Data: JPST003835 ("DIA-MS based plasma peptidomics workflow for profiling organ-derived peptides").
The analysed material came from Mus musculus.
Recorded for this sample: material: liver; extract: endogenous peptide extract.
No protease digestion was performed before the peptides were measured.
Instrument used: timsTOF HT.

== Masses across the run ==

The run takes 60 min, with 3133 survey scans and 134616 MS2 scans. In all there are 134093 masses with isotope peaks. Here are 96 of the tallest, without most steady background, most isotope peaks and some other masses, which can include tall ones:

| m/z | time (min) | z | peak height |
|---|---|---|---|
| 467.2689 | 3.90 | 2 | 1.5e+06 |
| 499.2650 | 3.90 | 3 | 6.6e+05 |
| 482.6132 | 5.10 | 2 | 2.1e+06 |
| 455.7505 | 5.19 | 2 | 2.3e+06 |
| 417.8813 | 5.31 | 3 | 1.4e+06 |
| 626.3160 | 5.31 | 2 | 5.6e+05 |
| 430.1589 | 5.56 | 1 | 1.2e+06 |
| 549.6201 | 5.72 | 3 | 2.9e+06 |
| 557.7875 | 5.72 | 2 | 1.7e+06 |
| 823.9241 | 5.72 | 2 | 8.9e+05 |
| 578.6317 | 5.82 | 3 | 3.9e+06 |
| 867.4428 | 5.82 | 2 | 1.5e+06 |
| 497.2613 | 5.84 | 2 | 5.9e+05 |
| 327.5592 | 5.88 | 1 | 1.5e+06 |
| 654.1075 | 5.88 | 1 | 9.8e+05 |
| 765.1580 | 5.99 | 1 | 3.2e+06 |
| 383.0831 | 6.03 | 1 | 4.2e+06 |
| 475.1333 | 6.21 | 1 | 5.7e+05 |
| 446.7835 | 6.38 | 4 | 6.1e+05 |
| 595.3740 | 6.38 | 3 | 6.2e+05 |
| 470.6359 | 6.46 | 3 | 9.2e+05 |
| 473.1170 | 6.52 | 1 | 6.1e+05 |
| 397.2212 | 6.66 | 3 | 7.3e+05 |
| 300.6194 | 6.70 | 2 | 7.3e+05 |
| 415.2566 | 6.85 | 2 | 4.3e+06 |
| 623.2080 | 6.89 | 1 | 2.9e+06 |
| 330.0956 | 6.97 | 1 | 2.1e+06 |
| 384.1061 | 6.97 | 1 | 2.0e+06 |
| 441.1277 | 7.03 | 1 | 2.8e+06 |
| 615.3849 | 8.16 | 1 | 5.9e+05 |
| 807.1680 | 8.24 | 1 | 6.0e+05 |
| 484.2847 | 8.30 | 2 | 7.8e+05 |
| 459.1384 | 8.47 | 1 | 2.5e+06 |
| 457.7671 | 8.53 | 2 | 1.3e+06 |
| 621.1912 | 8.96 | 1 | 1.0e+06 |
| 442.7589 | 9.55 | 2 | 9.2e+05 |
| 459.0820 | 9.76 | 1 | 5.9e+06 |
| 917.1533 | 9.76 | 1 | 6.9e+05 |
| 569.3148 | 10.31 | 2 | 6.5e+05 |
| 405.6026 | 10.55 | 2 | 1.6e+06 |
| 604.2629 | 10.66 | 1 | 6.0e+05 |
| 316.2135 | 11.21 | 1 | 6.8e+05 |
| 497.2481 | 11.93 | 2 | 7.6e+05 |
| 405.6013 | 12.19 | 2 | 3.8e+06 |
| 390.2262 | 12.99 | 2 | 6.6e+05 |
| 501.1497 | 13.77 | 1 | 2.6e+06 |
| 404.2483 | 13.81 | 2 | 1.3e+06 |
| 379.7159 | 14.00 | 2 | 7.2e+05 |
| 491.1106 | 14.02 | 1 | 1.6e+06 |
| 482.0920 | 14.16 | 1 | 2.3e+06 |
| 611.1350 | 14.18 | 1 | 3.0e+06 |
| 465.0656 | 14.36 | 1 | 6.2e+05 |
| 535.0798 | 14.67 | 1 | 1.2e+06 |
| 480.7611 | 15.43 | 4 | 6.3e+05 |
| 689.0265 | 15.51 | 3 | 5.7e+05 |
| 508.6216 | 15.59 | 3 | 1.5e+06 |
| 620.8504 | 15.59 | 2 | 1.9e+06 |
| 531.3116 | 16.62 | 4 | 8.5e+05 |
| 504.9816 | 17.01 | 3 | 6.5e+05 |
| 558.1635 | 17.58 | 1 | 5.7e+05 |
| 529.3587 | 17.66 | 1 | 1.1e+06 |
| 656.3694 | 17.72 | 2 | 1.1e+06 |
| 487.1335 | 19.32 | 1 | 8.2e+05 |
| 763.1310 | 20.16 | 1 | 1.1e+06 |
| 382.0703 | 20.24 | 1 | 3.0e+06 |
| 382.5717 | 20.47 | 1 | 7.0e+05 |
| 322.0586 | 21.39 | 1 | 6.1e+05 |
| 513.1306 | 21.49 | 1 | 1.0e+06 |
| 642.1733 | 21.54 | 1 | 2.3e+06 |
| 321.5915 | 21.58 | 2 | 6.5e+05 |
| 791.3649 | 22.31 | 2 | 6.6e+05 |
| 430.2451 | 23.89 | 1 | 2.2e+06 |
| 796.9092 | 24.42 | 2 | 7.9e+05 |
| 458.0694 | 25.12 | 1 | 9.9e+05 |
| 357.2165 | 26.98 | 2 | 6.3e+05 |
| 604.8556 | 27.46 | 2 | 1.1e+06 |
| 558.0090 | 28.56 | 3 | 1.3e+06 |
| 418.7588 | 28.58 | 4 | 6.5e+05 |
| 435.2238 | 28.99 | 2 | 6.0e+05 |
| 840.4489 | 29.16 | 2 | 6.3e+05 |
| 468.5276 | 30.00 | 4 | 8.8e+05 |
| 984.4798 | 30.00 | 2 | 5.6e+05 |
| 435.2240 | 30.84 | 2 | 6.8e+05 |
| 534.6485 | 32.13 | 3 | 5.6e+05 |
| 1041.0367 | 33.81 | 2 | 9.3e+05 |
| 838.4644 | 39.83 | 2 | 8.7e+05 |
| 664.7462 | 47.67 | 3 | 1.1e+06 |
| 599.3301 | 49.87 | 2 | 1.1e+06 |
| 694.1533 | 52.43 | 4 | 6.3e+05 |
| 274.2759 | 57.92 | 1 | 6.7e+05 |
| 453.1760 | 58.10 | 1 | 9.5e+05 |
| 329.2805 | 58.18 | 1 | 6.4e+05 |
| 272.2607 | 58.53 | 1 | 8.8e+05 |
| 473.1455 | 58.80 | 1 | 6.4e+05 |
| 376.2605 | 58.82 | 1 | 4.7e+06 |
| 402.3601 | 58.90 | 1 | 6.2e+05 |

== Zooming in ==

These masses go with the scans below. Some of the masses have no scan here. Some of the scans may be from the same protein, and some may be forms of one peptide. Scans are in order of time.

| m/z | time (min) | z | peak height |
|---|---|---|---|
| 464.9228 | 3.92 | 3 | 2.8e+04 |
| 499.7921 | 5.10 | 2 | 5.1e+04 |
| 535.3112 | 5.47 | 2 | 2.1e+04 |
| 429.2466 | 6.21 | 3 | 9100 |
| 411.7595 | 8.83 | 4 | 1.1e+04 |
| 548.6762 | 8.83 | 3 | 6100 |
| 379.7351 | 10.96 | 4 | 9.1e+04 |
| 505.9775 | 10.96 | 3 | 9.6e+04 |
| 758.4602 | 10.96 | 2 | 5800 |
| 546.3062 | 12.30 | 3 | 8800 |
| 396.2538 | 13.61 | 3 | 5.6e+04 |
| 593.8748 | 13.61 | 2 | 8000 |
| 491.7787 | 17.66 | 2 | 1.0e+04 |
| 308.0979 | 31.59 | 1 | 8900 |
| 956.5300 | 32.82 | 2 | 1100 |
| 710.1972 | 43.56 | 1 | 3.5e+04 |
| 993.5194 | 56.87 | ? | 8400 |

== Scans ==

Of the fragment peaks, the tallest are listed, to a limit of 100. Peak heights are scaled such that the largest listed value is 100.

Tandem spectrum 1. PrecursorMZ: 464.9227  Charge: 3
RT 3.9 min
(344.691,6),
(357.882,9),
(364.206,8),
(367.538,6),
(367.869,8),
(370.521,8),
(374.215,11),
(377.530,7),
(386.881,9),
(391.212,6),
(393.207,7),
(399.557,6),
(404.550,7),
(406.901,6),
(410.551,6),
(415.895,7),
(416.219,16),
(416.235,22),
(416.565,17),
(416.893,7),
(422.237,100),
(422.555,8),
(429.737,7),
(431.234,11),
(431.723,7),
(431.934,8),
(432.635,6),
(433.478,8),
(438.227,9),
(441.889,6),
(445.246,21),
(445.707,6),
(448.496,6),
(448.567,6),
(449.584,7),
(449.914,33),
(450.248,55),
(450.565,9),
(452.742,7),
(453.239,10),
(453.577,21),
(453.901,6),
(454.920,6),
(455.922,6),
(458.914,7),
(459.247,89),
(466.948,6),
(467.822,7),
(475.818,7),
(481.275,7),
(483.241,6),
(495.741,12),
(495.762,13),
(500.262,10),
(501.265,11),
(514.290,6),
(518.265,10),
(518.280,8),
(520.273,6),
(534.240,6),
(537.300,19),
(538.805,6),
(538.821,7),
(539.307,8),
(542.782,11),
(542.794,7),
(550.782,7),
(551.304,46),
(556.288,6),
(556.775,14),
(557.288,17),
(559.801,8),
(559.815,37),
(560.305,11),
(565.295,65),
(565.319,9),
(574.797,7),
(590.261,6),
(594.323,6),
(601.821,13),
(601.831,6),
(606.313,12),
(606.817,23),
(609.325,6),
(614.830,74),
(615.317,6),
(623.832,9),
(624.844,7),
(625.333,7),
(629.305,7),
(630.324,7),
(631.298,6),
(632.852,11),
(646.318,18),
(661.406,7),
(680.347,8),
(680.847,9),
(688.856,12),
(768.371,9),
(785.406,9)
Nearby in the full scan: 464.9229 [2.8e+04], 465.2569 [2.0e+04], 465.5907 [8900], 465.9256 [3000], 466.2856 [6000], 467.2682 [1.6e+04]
Fragment assignments: 431.23 [y3], 518.27 [y4], 646.32 [y5], 495.76 [y8^2], 415.90 [y10^3], 374.22 [b6^2], 559.82 [b9^2], 623.83 [b10^2], 500.26 [y4-H2O], 629.31 [y5-NH3], 785.41 [y6-NH3], 393.21 [y6-NH3^2], 565.30 [y9-NH3^2], 429.74 [b7-NH3^2], 551.30 [b9-NH3^2], 614.83 [b10-H2O^2], 615.32 [b10-NH3^2], 458.91 [prec-H2O^3], 459.25 [prec-NH3^3]
Peptide: FVRSTRQSRQQ
Posterior probability: 0.99

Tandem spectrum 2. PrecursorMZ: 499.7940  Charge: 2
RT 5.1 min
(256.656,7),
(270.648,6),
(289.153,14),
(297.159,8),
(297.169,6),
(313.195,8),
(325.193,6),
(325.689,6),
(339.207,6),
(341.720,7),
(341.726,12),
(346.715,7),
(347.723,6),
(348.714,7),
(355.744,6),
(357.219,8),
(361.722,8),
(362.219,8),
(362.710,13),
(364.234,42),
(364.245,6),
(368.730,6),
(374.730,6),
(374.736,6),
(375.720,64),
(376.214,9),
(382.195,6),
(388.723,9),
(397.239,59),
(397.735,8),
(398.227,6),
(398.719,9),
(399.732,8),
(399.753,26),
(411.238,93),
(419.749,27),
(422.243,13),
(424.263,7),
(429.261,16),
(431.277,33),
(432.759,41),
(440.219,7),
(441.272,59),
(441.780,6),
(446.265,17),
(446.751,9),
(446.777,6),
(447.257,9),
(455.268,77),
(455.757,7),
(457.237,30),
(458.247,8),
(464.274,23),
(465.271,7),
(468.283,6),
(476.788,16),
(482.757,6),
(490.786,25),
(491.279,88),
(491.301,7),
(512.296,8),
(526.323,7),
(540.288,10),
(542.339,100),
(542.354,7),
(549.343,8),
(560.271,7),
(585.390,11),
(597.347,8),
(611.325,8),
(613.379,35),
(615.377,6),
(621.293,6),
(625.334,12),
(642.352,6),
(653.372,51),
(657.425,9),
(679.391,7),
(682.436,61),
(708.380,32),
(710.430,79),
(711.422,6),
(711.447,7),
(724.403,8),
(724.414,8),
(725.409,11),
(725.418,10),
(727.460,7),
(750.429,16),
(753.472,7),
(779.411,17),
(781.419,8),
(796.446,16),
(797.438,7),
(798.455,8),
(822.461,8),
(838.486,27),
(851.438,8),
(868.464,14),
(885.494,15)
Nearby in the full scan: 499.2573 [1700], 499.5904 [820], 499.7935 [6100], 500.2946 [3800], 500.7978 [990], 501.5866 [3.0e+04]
Fragment assignments: 289.15 [y3], 457.24 [y5], 642.35 [y7], 798.46 [y8], 399.73 [y8^2], 885.49 [y9], 357.22 [b3], 542.34 [b5], 710.43 [b7], 838.49 [b8], 419.75 [b8^2], 455.27 [b9^2], 440.22 [y5-NH3], 625.33 [y7-NH3], 781.42 [y8-NH3], 868.46 [y9-NH3], 339.21 [b3-H2O], 346.72 [b7-H2O^2], 411.24 [b8-NH3^2], 446.27 [b9-H2O^2], 446.75 [b9-NH3^2], 682.44 [a7], 490.79 [prec-H2O^2], 491.28 [prec-NH3^2], 447.26 [b9-NH3^2 isotope]
Peptide: ISRGKPAQAA
Posterior probability: 0.99

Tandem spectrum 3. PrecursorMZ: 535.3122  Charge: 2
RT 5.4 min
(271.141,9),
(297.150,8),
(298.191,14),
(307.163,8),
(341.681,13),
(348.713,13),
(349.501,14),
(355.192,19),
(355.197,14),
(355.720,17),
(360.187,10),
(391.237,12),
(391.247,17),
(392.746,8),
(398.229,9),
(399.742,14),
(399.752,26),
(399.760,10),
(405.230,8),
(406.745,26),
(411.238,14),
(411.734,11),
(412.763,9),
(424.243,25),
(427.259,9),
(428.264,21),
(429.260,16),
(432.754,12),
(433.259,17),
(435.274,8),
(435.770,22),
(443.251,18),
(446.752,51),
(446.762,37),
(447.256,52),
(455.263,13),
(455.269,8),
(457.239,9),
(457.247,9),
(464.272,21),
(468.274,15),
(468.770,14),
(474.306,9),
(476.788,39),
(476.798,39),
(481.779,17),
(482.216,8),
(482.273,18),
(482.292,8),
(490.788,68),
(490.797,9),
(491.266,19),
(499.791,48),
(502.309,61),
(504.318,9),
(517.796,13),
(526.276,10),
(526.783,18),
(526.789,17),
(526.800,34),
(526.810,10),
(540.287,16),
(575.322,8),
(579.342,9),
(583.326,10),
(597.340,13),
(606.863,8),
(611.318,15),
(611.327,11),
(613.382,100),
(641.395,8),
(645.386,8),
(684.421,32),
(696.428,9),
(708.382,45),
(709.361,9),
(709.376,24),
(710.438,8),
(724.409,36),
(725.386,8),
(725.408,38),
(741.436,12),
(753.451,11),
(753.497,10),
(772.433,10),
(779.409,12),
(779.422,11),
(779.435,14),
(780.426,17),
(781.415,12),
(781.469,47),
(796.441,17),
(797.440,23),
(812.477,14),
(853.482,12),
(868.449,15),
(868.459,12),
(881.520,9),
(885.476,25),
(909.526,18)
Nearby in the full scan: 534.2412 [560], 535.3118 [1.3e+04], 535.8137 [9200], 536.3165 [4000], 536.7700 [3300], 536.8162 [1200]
Compared with scan 2, this peptide measures about 71.04 Da heavier. Shared peaks include that scan's y5 and y9. Moved by the same mass, divided by the ion's charge: that scan's b3 to 428.26 (b4 here), b5 to 613.38 (b6 here), b7 to 781.47 (b8 here), b8 to 909.53 (b9 here), b8^2 to 455.27 (b9^2 here).
Fragment assignments: 360.19 [y4], 457.24 [y5], 885.48 [y9], 443.25 [y9^2], 499.79 [y10^2], 428.26 [b4], 613.38 [b6], 710.44 [b7], 355.72 [b7^2], 781.47 [b8], 391.24 [b8^2], 909.53 [b9], 455.27 [b9^2], 490.79 [b10^2], 271.14 [y3-H2O], 868.46 [y9-NH3], 411.24 [b4-NH3], 298.19 [b6-H2O^2], 446.75 [b9-NH3^2], 481.78 [b10-H2O^2], 482.27 [b10-NH3^2], 526.80 [prec-NH3^2], 429.26 [SRGK internal], 447.26 [b9-NH3^2 isotope]
Peptide: AISRGKPAQAA
Posterior probability: 0.99

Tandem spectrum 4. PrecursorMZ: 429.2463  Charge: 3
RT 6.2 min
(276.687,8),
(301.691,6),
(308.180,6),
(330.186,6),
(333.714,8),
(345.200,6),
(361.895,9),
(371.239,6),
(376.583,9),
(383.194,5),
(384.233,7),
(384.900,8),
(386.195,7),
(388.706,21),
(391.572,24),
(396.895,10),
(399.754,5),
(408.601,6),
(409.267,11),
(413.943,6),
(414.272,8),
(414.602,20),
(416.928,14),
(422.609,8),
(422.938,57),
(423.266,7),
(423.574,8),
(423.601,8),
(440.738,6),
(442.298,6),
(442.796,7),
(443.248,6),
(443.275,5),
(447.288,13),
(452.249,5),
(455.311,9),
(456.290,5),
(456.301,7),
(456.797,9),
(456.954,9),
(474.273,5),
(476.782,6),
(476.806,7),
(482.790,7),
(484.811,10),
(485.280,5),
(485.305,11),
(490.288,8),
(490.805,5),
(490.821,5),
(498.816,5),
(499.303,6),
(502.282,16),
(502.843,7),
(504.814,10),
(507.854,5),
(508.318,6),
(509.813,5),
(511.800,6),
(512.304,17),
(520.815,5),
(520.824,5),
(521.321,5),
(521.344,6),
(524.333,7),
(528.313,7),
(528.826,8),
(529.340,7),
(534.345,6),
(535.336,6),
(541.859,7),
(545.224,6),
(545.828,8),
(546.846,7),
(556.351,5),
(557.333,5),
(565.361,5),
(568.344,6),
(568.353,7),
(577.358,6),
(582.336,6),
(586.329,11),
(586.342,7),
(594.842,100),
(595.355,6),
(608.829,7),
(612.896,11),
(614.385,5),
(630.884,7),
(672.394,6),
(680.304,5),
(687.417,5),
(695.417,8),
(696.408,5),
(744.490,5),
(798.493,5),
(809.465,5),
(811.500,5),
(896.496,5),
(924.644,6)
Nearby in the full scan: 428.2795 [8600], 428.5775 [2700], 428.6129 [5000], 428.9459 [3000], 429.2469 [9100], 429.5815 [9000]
Fragment assignments: 502.28 [y10^2], 594.84 [y12^2], 396.90 [y12^3], 276.69 [b5^2], 696.41 [b7], 384.23 [b8^2], 504.81 [b10^2], 557.33 [y11-H2O^2], 586.33 [y12-NH3^2], 534.35 [b5-H2O], 535.34 [b5-NH3], 524.33 [b11-H2O^2], 568.34 [b12-NH3^2], 423.57 [prec-NH3^3], 455.31 [GKLR internal]
Peptide: PGKLRSGAKLGSD
Posterior probability: 0.98

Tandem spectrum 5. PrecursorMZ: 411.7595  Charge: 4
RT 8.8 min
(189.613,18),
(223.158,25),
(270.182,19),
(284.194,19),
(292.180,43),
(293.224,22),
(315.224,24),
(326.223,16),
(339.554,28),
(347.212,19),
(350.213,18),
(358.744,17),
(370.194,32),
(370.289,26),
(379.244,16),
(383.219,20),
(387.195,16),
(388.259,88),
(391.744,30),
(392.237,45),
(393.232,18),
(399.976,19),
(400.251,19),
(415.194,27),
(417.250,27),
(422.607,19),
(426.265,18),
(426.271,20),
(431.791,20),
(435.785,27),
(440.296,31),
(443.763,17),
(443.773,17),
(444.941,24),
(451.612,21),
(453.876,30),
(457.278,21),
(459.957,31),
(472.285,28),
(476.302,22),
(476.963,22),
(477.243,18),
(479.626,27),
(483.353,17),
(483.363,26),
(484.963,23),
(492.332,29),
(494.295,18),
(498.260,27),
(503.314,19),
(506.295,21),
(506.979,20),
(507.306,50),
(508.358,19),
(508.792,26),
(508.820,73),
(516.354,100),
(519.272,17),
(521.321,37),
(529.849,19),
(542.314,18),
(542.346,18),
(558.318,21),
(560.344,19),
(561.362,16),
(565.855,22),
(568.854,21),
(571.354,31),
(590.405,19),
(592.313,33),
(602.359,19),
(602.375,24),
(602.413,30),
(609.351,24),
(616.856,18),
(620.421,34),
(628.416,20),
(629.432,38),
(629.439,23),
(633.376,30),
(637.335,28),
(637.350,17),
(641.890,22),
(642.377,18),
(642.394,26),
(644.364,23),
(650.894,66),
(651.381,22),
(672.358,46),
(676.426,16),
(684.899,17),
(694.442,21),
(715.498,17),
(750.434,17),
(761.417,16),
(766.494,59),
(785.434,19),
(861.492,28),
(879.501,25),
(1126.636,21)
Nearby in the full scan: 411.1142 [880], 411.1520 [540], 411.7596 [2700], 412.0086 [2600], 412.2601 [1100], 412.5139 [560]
Fragment assignments: 388.26 [y3], 516.35 [y4], 629.43 [y5], 315.22 [y5^2], 766.49 [y6], 440.30 [y7^2], 508.82 [y8^2], 339.55 [y8^3], 650.89 [y11^2], 476.96 [y12^3], 383.22 [b7^2], 642.38 [y11-NH3^2], 326.22 [b3-H2O], 498.26 [b5-NH3], 861.49 [b8-NH3], 379.24 [HLK internal], 483.36 [LKKL internal], 492.33 [LHLK internal]
Peptide: KSKNGIHLHLKKLQ
Posterior probability: 0.99

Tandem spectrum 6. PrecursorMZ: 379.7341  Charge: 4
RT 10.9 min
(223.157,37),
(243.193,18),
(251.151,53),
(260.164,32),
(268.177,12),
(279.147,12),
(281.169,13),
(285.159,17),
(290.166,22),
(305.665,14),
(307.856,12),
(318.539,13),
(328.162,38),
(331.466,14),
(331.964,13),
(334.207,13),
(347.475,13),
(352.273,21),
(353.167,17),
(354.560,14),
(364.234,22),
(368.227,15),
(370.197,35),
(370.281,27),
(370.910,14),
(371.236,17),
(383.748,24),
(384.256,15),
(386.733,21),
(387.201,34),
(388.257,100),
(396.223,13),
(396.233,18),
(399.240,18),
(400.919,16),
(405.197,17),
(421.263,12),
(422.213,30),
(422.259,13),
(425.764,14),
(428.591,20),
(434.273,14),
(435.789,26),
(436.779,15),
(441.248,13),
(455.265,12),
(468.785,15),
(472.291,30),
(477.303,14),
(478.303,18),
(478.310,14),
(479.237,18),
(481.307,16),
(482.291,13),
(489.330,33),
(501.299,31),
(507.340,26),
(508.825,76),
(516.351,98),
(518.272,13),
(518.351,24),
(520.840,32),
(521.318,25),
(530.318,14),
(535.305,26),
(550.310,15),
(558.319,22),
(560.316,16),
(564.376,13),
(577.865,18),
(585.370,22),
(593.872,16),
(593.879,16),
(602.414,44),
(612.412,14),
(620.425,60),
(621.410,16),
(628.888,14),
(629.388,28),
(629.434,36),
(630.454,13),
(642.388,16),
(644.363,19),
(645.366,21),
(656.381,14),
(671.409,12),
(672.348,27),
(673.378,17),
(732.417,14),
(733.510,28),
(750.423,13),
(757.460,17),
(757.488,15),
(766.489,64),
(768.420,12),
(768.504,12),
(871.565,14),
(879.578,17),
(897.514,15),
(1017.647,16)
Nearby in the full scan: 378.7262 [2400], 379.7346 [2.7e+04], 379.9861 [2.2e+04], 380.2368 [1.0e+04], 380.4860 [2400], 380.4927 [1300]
Compared with scan 5, the neutral mass is about 128.10 Da lighter. Shared peaks include that scan's y3, y4, y5, y6 and y8^2. Shifted by that mass, divided by the ion's charge: that scan's y12^3 to 434.27 (y11^3 here).
Fragment assignments: 260.16 [y2], 388.26 [y3], 516.35 [y4], 629.43 [y5], 766.49 [y6], 383.75 [y6^2], 879.58 [y7], 508.83 [y8^2], 593.87 [y10^2], 434.27 [y11^3], 387.20 [b4], 750.42 [b7], 628.89 [b11^2], 371.24 [y3-NH3], 612.41 [y5-NH3], 585.37 [y10-NH3^2], 642.39 [y11-NH3^2], 732.42 [b7-H2O], 364.23 [IHL internal], 370.28 [LKK internal], 422.21 [NGIH internal], 507.34 [HLKK internal]
Peptide: SKNGIHLHLKKLQ
Posterior probability: 0.99

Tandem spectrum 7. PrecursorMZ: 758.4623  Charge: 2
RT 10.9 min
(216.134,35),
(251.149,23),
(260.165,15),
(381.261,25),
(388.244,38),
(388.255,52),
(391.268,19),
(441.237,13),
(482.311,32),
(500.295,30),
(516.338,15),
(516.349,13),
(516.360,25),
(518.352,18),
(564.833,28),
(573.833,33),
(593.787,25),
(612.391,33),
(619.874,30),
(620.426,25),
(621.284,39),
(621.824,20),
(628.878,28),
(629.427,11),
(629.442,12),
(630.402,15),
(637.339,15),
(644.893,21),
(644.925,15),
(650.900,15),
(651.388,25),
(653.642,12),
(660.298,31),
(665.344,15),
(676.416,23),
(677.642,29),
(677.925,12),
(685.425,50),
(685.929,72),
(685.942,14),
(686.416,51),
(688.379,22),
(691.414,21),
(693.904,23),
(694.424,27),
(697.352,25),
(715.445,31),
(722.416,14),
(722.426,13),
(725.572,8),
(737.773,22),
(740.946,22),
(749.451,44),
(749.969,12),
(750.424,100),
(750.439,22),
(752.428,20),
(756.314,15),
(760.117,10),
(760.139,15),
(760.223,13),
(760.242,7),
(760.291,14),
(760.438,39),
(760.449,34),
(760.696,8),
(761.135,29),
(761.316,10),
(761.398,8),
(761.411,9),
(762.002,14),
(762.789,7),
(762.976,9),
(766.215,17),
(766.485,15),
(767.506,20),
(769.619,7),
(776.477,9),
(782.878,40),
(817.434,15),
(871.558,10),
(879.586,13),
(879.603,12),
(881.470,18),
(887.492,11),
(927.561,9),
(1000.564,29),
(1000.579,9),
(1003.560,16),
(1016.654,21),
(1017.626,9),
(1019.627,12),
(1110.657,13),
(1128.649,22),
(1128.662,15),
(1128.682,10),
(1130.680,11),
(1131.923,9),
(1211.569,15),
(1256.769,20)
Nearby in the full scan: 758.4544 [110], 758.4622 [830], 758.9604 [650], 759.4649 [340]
The same neutral mass as scan 6, in a different charge state and at about the same time. The peaks in common include that scan's b7, b11^2, y2, y3, y4, y5, y6 and y7.
Fragment assignments: 260.17 [y2], 388.26 [y3], 516.35 [y4], 629.44 [y5], 766.49 [y6], 879.59 [y7], 1016.65 [y8], 650.90 [y11^2], 216.13 [b2], 637.34 [b6], 750.42 [b7], 887.49 [b8], 1000.56 [b9], 1128.66 [b10], 564.83 [b10^2], 1256.77 [b11], 628.88 [b11^2], 685.43 [b12^2], 1110.66 [b10-H2O], 619.87 [b11-H2O^2], 676.42 [b12-H2O^2], 722.43 [a7], 749.45 [prec-H2O^2], 685.93 [b12^2 isotope]
Peptide: SKNGIHLHLKKLQ
Posterior probability: 0.99

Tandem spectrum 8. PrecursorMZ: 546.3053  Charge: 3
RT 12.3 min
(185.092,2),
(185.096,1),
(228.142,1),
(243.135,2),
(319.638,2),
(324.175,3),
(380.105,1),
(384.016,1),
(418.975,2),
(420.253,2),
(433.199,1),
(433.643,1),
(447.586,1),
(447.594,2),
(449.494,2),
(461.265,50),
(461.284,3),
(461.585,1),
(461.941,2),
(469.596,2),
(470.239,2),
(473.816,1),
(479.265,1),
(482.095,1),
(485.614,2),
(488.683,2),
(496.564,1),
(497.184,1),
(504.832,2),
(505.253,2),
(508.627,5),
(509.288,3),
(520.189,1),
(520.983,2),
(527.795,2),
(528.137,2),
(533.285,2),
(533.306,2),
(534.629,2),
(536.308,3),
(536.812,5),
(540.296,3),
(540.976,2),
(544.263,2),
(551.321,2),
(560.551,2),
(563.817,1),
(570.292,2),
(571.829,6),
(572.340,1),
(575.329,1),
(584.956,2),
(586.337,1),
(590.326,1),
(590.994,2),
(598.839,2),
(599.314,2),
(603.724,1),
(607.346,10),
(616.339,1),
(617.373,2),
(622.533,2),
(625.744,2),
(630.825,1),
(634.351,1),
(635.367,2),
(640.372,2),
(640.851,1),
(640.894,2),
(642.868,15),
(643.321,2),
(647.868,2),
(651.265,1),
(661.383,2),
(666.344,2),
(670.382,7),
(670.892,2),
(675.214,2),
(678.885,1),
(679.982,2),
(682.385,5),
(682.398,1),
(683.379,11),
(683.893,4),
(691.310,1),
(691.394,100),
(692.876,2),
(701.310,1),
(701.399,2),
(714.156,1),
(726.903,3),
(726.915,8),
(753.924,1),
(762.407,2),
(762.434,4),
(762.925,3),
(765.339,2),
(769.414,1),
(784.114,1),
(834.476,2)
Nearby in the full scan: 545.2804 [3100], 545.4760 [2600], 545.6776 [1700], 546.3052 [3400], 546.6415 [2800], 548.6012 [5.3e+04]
Fragment assignments: 536.31 [y11^2], 571.83 [y12^2], 607.35 [y13^2], 642.87 [y14^2], 691.39 [y15^2], 461.27 [y15^3], 726.92 [y16^2], 762.43 [y17^2], 508.63 [y17^3], 185.09 [b2], 533.29 [b13^2], 527.80 [y11-NH3^2], 598.84 [y13-NH3^2], 634.35 [y14-NH3^2], 682.39 [y15-H2O^2], 753.92 [y17-NH3^2], 630.83 [b15-H2O^2], 540.30 [prec-H2O^3]
Peptide: [Acetyl]-AAAPAAAGAGASRGRRLA
Posterior probability: 0.90

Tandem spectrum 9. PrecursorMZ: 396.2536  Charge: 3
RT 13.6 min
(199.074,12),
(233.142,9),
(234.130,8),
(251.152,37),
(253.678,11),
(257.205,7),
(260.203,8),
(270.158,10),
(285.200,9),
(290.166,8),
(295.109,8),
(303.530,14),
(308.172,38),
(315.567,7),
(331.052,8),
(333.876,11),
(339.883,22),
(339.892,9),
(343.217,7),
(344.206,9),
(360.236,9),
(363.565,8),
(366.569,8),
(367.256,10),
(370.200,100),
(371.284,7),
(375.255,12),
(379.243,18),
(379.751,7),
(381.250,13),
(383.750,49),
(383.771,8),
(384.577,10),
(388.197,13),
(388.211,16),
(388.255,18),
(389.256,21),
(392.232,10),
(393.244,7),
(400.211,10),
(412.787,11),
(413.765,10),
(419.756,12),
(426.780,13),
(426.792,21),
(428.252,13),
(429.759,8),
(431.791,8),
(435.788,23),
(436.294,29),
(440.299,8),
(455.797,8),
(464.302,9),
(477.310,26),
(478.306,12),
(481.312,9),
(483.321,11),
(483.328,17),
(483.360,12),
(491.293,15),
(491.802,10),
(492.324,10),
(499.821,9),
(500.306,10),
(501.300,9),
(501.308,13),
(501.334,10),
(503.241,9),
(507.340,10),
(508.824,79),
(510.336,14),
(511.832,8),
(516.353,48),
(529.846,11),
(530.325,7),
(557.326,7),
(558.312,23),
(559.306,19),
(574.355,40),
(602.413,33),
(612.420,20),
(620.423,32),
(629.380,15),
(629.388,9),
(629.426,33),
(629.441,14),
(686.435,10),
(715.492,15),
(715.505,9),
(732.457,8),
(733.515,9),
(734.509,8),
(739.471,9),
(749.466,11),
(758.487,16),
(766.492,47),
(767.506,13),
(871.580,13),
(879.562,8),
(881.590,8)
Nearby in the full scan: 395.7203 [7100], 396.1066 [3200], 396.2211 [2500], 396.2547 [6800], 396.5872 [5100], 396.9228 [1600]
Relative to scan 6, the neutral mass is about 329.17 Da lighter. The peaks in common include scan 6's y3, y4, y5, y6, y6^2, y7 and y8^2. Moved by the same mass, divided by the ion's charge: that scan's b11^2 to 464.30 (b8^2 here).
Fragment assignments: 388.26 [y3], 516.35 [y4], 629.44 [y5], 766.49 [y6], 383.75 [y6^2], 879.56 [y7], 440.30 [y7^2], 508.82 [y8^2], 308.17 [b3], 558.31 [b5], 464.30 [b8^2], 749.47 [y6-NH3], 500.31 [y8-NH3^2], 290.17 [b3-H2O], 511.83 [b9-H2O^2], 379.24 [HLK internal], 388.21 [HLH internal], 507.34 [HLKK internal]
Peptide: GIHLHLKKLQ
Posterior probability: 0.99

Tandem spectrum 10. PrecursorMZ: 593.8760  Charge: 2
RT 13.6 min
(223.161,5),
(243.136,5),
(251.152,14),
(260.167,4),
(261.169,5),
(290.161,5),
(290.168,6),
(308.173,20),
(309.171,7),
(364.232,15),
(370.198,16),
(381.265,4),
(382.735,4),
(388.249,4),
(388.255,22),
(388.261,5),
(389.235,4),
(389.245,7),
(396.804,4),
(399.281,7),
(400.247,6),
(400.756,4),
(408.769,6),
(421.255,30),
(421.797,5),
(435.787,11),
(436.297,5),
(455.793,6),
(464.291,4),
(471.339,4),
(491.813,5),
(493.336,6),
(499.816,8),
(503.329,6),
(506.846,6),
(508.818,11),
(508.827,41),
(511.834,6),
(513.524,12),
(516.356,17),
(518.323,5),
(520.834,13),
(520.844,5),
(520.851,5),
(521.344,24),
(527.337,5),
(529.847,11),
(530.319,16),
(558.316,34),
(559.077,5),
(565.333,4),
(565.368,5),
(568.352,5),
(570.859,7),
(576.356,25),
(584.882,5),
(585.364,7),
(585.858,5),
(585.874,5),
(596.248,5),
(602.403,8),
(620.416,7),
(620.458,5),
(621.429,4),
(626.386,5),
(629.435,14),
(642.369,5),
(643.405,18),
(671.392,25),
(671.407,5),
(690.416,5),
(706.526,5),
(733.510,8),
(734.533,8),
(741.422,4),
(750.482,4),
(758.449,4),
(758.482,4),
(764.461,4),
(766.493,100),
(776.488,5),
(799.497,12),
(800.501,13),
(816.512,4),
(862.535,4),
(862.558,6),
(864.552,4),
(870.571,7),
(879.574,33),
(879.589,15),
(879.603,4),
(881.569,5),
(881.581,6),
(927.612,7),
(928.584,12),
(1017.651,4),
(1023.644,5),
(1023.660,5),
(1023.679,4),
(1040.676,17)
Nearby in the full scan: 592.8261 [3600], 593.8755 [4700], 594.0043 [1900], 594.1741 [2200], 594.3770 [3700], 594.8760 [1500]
Same neutral mass as scan 9, at another charge and at about the same time. The peaks in common include scan 9's b5, b8^2, y3, y4, y5, y6, y7 and y8^2.
Fragment assignments: 388.26 [y3], 516.36 [y4], 629.44 [y5], 766.49 [y6], 879.57 [y7], 508.82 [y8^2], 565.37 [y9^2], 308.17 [b3], 421.26 [b4], 558.32 [b5], 671.39 [b6], 799.50 [b7], 400.25 [b7^2], 464.29 [b8^2], 1040.68 [b9], 520.84 [b9^2], 243.14 [y2-NH3], 862.56 [y7-NH3], 290.16 [b3-H2O], 455.79 [b8-NH3^2], 1023.64 [b9-NH3], 511.83 [b9-H2O^2], 530.32 [a5], 643.41 [a6], 585.36 [prec-NH3^2], 251.15 [IH internal], 364.23 [IHL internal]
Peptide: GIHLHLKKLQ
Posterior probability: 0.99

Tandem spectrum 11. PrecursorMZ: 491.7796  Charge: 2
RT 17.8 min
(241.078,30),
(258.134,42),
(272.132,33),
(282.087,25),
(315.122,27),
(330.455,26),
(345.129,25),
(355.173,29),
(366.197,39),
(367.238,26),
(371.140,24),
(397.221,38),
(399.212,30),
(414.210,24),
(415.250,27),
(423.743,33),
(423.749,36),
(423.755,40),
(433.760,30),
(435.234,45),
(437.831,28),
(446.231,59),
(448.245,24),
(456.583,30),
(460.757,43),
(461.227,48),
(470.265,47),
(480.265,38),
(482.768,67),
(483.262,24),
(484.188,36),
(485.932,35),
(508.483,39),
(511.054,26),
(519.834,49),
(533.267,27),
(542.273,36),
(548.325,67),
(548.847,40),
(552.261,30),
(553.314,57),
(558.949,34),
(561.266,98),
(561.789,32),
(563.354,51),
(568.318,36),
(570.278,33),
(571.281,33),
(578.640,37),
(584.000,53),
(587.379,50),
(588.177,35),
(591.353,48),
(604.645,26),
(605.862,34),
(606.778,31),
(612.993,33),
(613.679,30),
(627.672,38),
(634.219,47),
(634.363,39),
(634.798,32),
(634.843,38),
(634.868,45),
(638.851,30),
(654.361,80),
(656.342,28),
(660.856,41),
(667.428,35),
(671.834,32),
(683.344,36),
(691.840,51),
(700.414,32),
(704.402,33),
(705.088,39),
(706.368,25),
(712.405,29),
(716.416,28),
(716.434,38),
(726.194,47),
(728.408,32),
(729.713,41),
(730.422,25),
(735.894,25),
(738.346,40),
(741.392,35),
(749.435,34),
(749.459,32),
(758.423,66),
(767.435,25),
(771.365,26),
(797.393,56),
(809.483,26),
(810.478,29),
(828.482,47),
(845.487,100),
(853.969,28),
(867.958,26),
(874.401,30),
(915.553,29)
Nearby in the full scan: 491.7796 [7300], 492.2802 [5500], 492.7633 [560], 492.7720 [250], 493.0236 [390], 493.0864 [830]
Fragment assignments: -
Peptide: none found

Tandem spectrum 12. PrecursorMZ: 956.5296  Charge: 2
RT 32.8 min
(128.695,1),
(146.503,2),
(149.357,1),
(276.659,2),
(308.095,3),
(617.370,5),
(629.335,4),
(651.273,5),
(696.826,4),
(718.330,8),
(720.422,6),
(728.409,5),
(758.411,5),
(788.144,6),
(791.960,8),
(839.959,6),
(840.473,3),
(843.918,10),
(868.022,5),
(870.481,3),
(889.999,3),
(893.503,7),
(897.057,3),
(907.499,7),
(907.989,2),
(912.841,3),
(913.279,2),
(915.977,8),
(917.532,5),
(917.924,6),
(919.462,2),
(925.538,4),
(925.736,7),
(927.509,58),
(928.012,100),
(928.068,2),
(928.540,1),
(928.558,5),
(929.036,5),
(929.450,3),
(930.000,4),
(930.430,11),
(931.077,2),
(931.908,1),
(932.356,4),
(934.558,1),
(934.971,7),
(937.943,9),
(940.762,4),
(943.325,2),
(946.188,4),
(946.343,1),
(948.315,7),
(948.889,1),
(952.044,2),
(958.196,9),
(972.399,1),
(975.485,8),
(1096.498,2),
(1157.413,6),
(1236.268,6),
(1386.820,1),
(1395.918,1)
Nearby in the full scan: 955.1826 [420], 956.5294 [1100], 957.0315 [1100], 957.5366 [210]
Fragment assignments: -
Peptide: unidentified

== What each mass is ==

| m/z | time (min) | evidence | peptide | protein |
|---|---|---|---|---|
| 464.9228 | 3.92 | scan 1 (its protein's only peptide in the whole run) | FVRSTRQSRQQ | Mto1 (rests on one peptide) |
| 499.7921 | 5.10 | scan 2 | ISRGKPAQAA | Hsd17b6 |
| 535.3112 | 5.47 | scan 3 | AISRGKPAQAA | Hsd17b6 |
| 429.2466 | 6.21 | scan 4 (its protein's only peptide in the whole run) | PGKLRSGAKLGSD | Ddx21 (rests on one peptide) |
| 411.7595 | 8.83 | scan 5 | KSKNGIHLHLKKLQ | Cyp4a12a (or a close relative) |
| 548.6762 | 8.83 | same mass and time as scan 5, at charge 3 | KSKNGIHLHLKKLQ | Cyp4a12a (or a close relative) |
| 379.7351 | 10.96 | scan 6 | SKNGIHLHLKKLQ | Cyp4a12a (or a close relative) |
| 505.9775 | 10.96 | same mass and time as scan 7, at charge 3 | SKNGIHLHLKKLQ | Cyp4a12a (or a close relative) |
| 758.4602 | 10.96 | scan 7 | SKNGIHLHLKKLQ | Cyp4a12a (or a close relative) |
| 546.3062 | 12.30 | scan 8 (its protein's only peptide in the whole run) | [Acetyl]-AAAPAAAGAGASRGRRLA | Trpc4ap (rests on one peptide) |
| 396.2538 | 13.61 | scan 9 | GIHLHLKKLQ | Cyp4a12a (or a close relative) |
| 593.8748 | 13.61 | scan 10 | GIHLHLKKLQ | Cyp4a12a (or a close relative) |
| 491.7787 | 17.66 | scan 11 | unknown | - |
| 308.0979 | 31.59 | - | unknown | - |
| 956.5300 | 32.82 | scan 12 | unknown | - |
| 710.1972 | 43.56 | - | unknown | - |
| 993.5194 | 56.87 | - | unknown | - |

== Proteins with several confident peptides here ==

- Scans 2 and 3: 2 peptides of 17-beta-hydroxysteroid dehydrogenase type 6 (Hsd17b6, Q9R092). These scans cover residues 307-317 of its 317 residues.
- Scans 5, 6, 7, 9 and 10: 3 peptides of Cytochrome P450 4A12A (Cyp4a12a, Q91WL5). These scans cover residues 495-508 of its 508 residues. Each could also come from a close relative.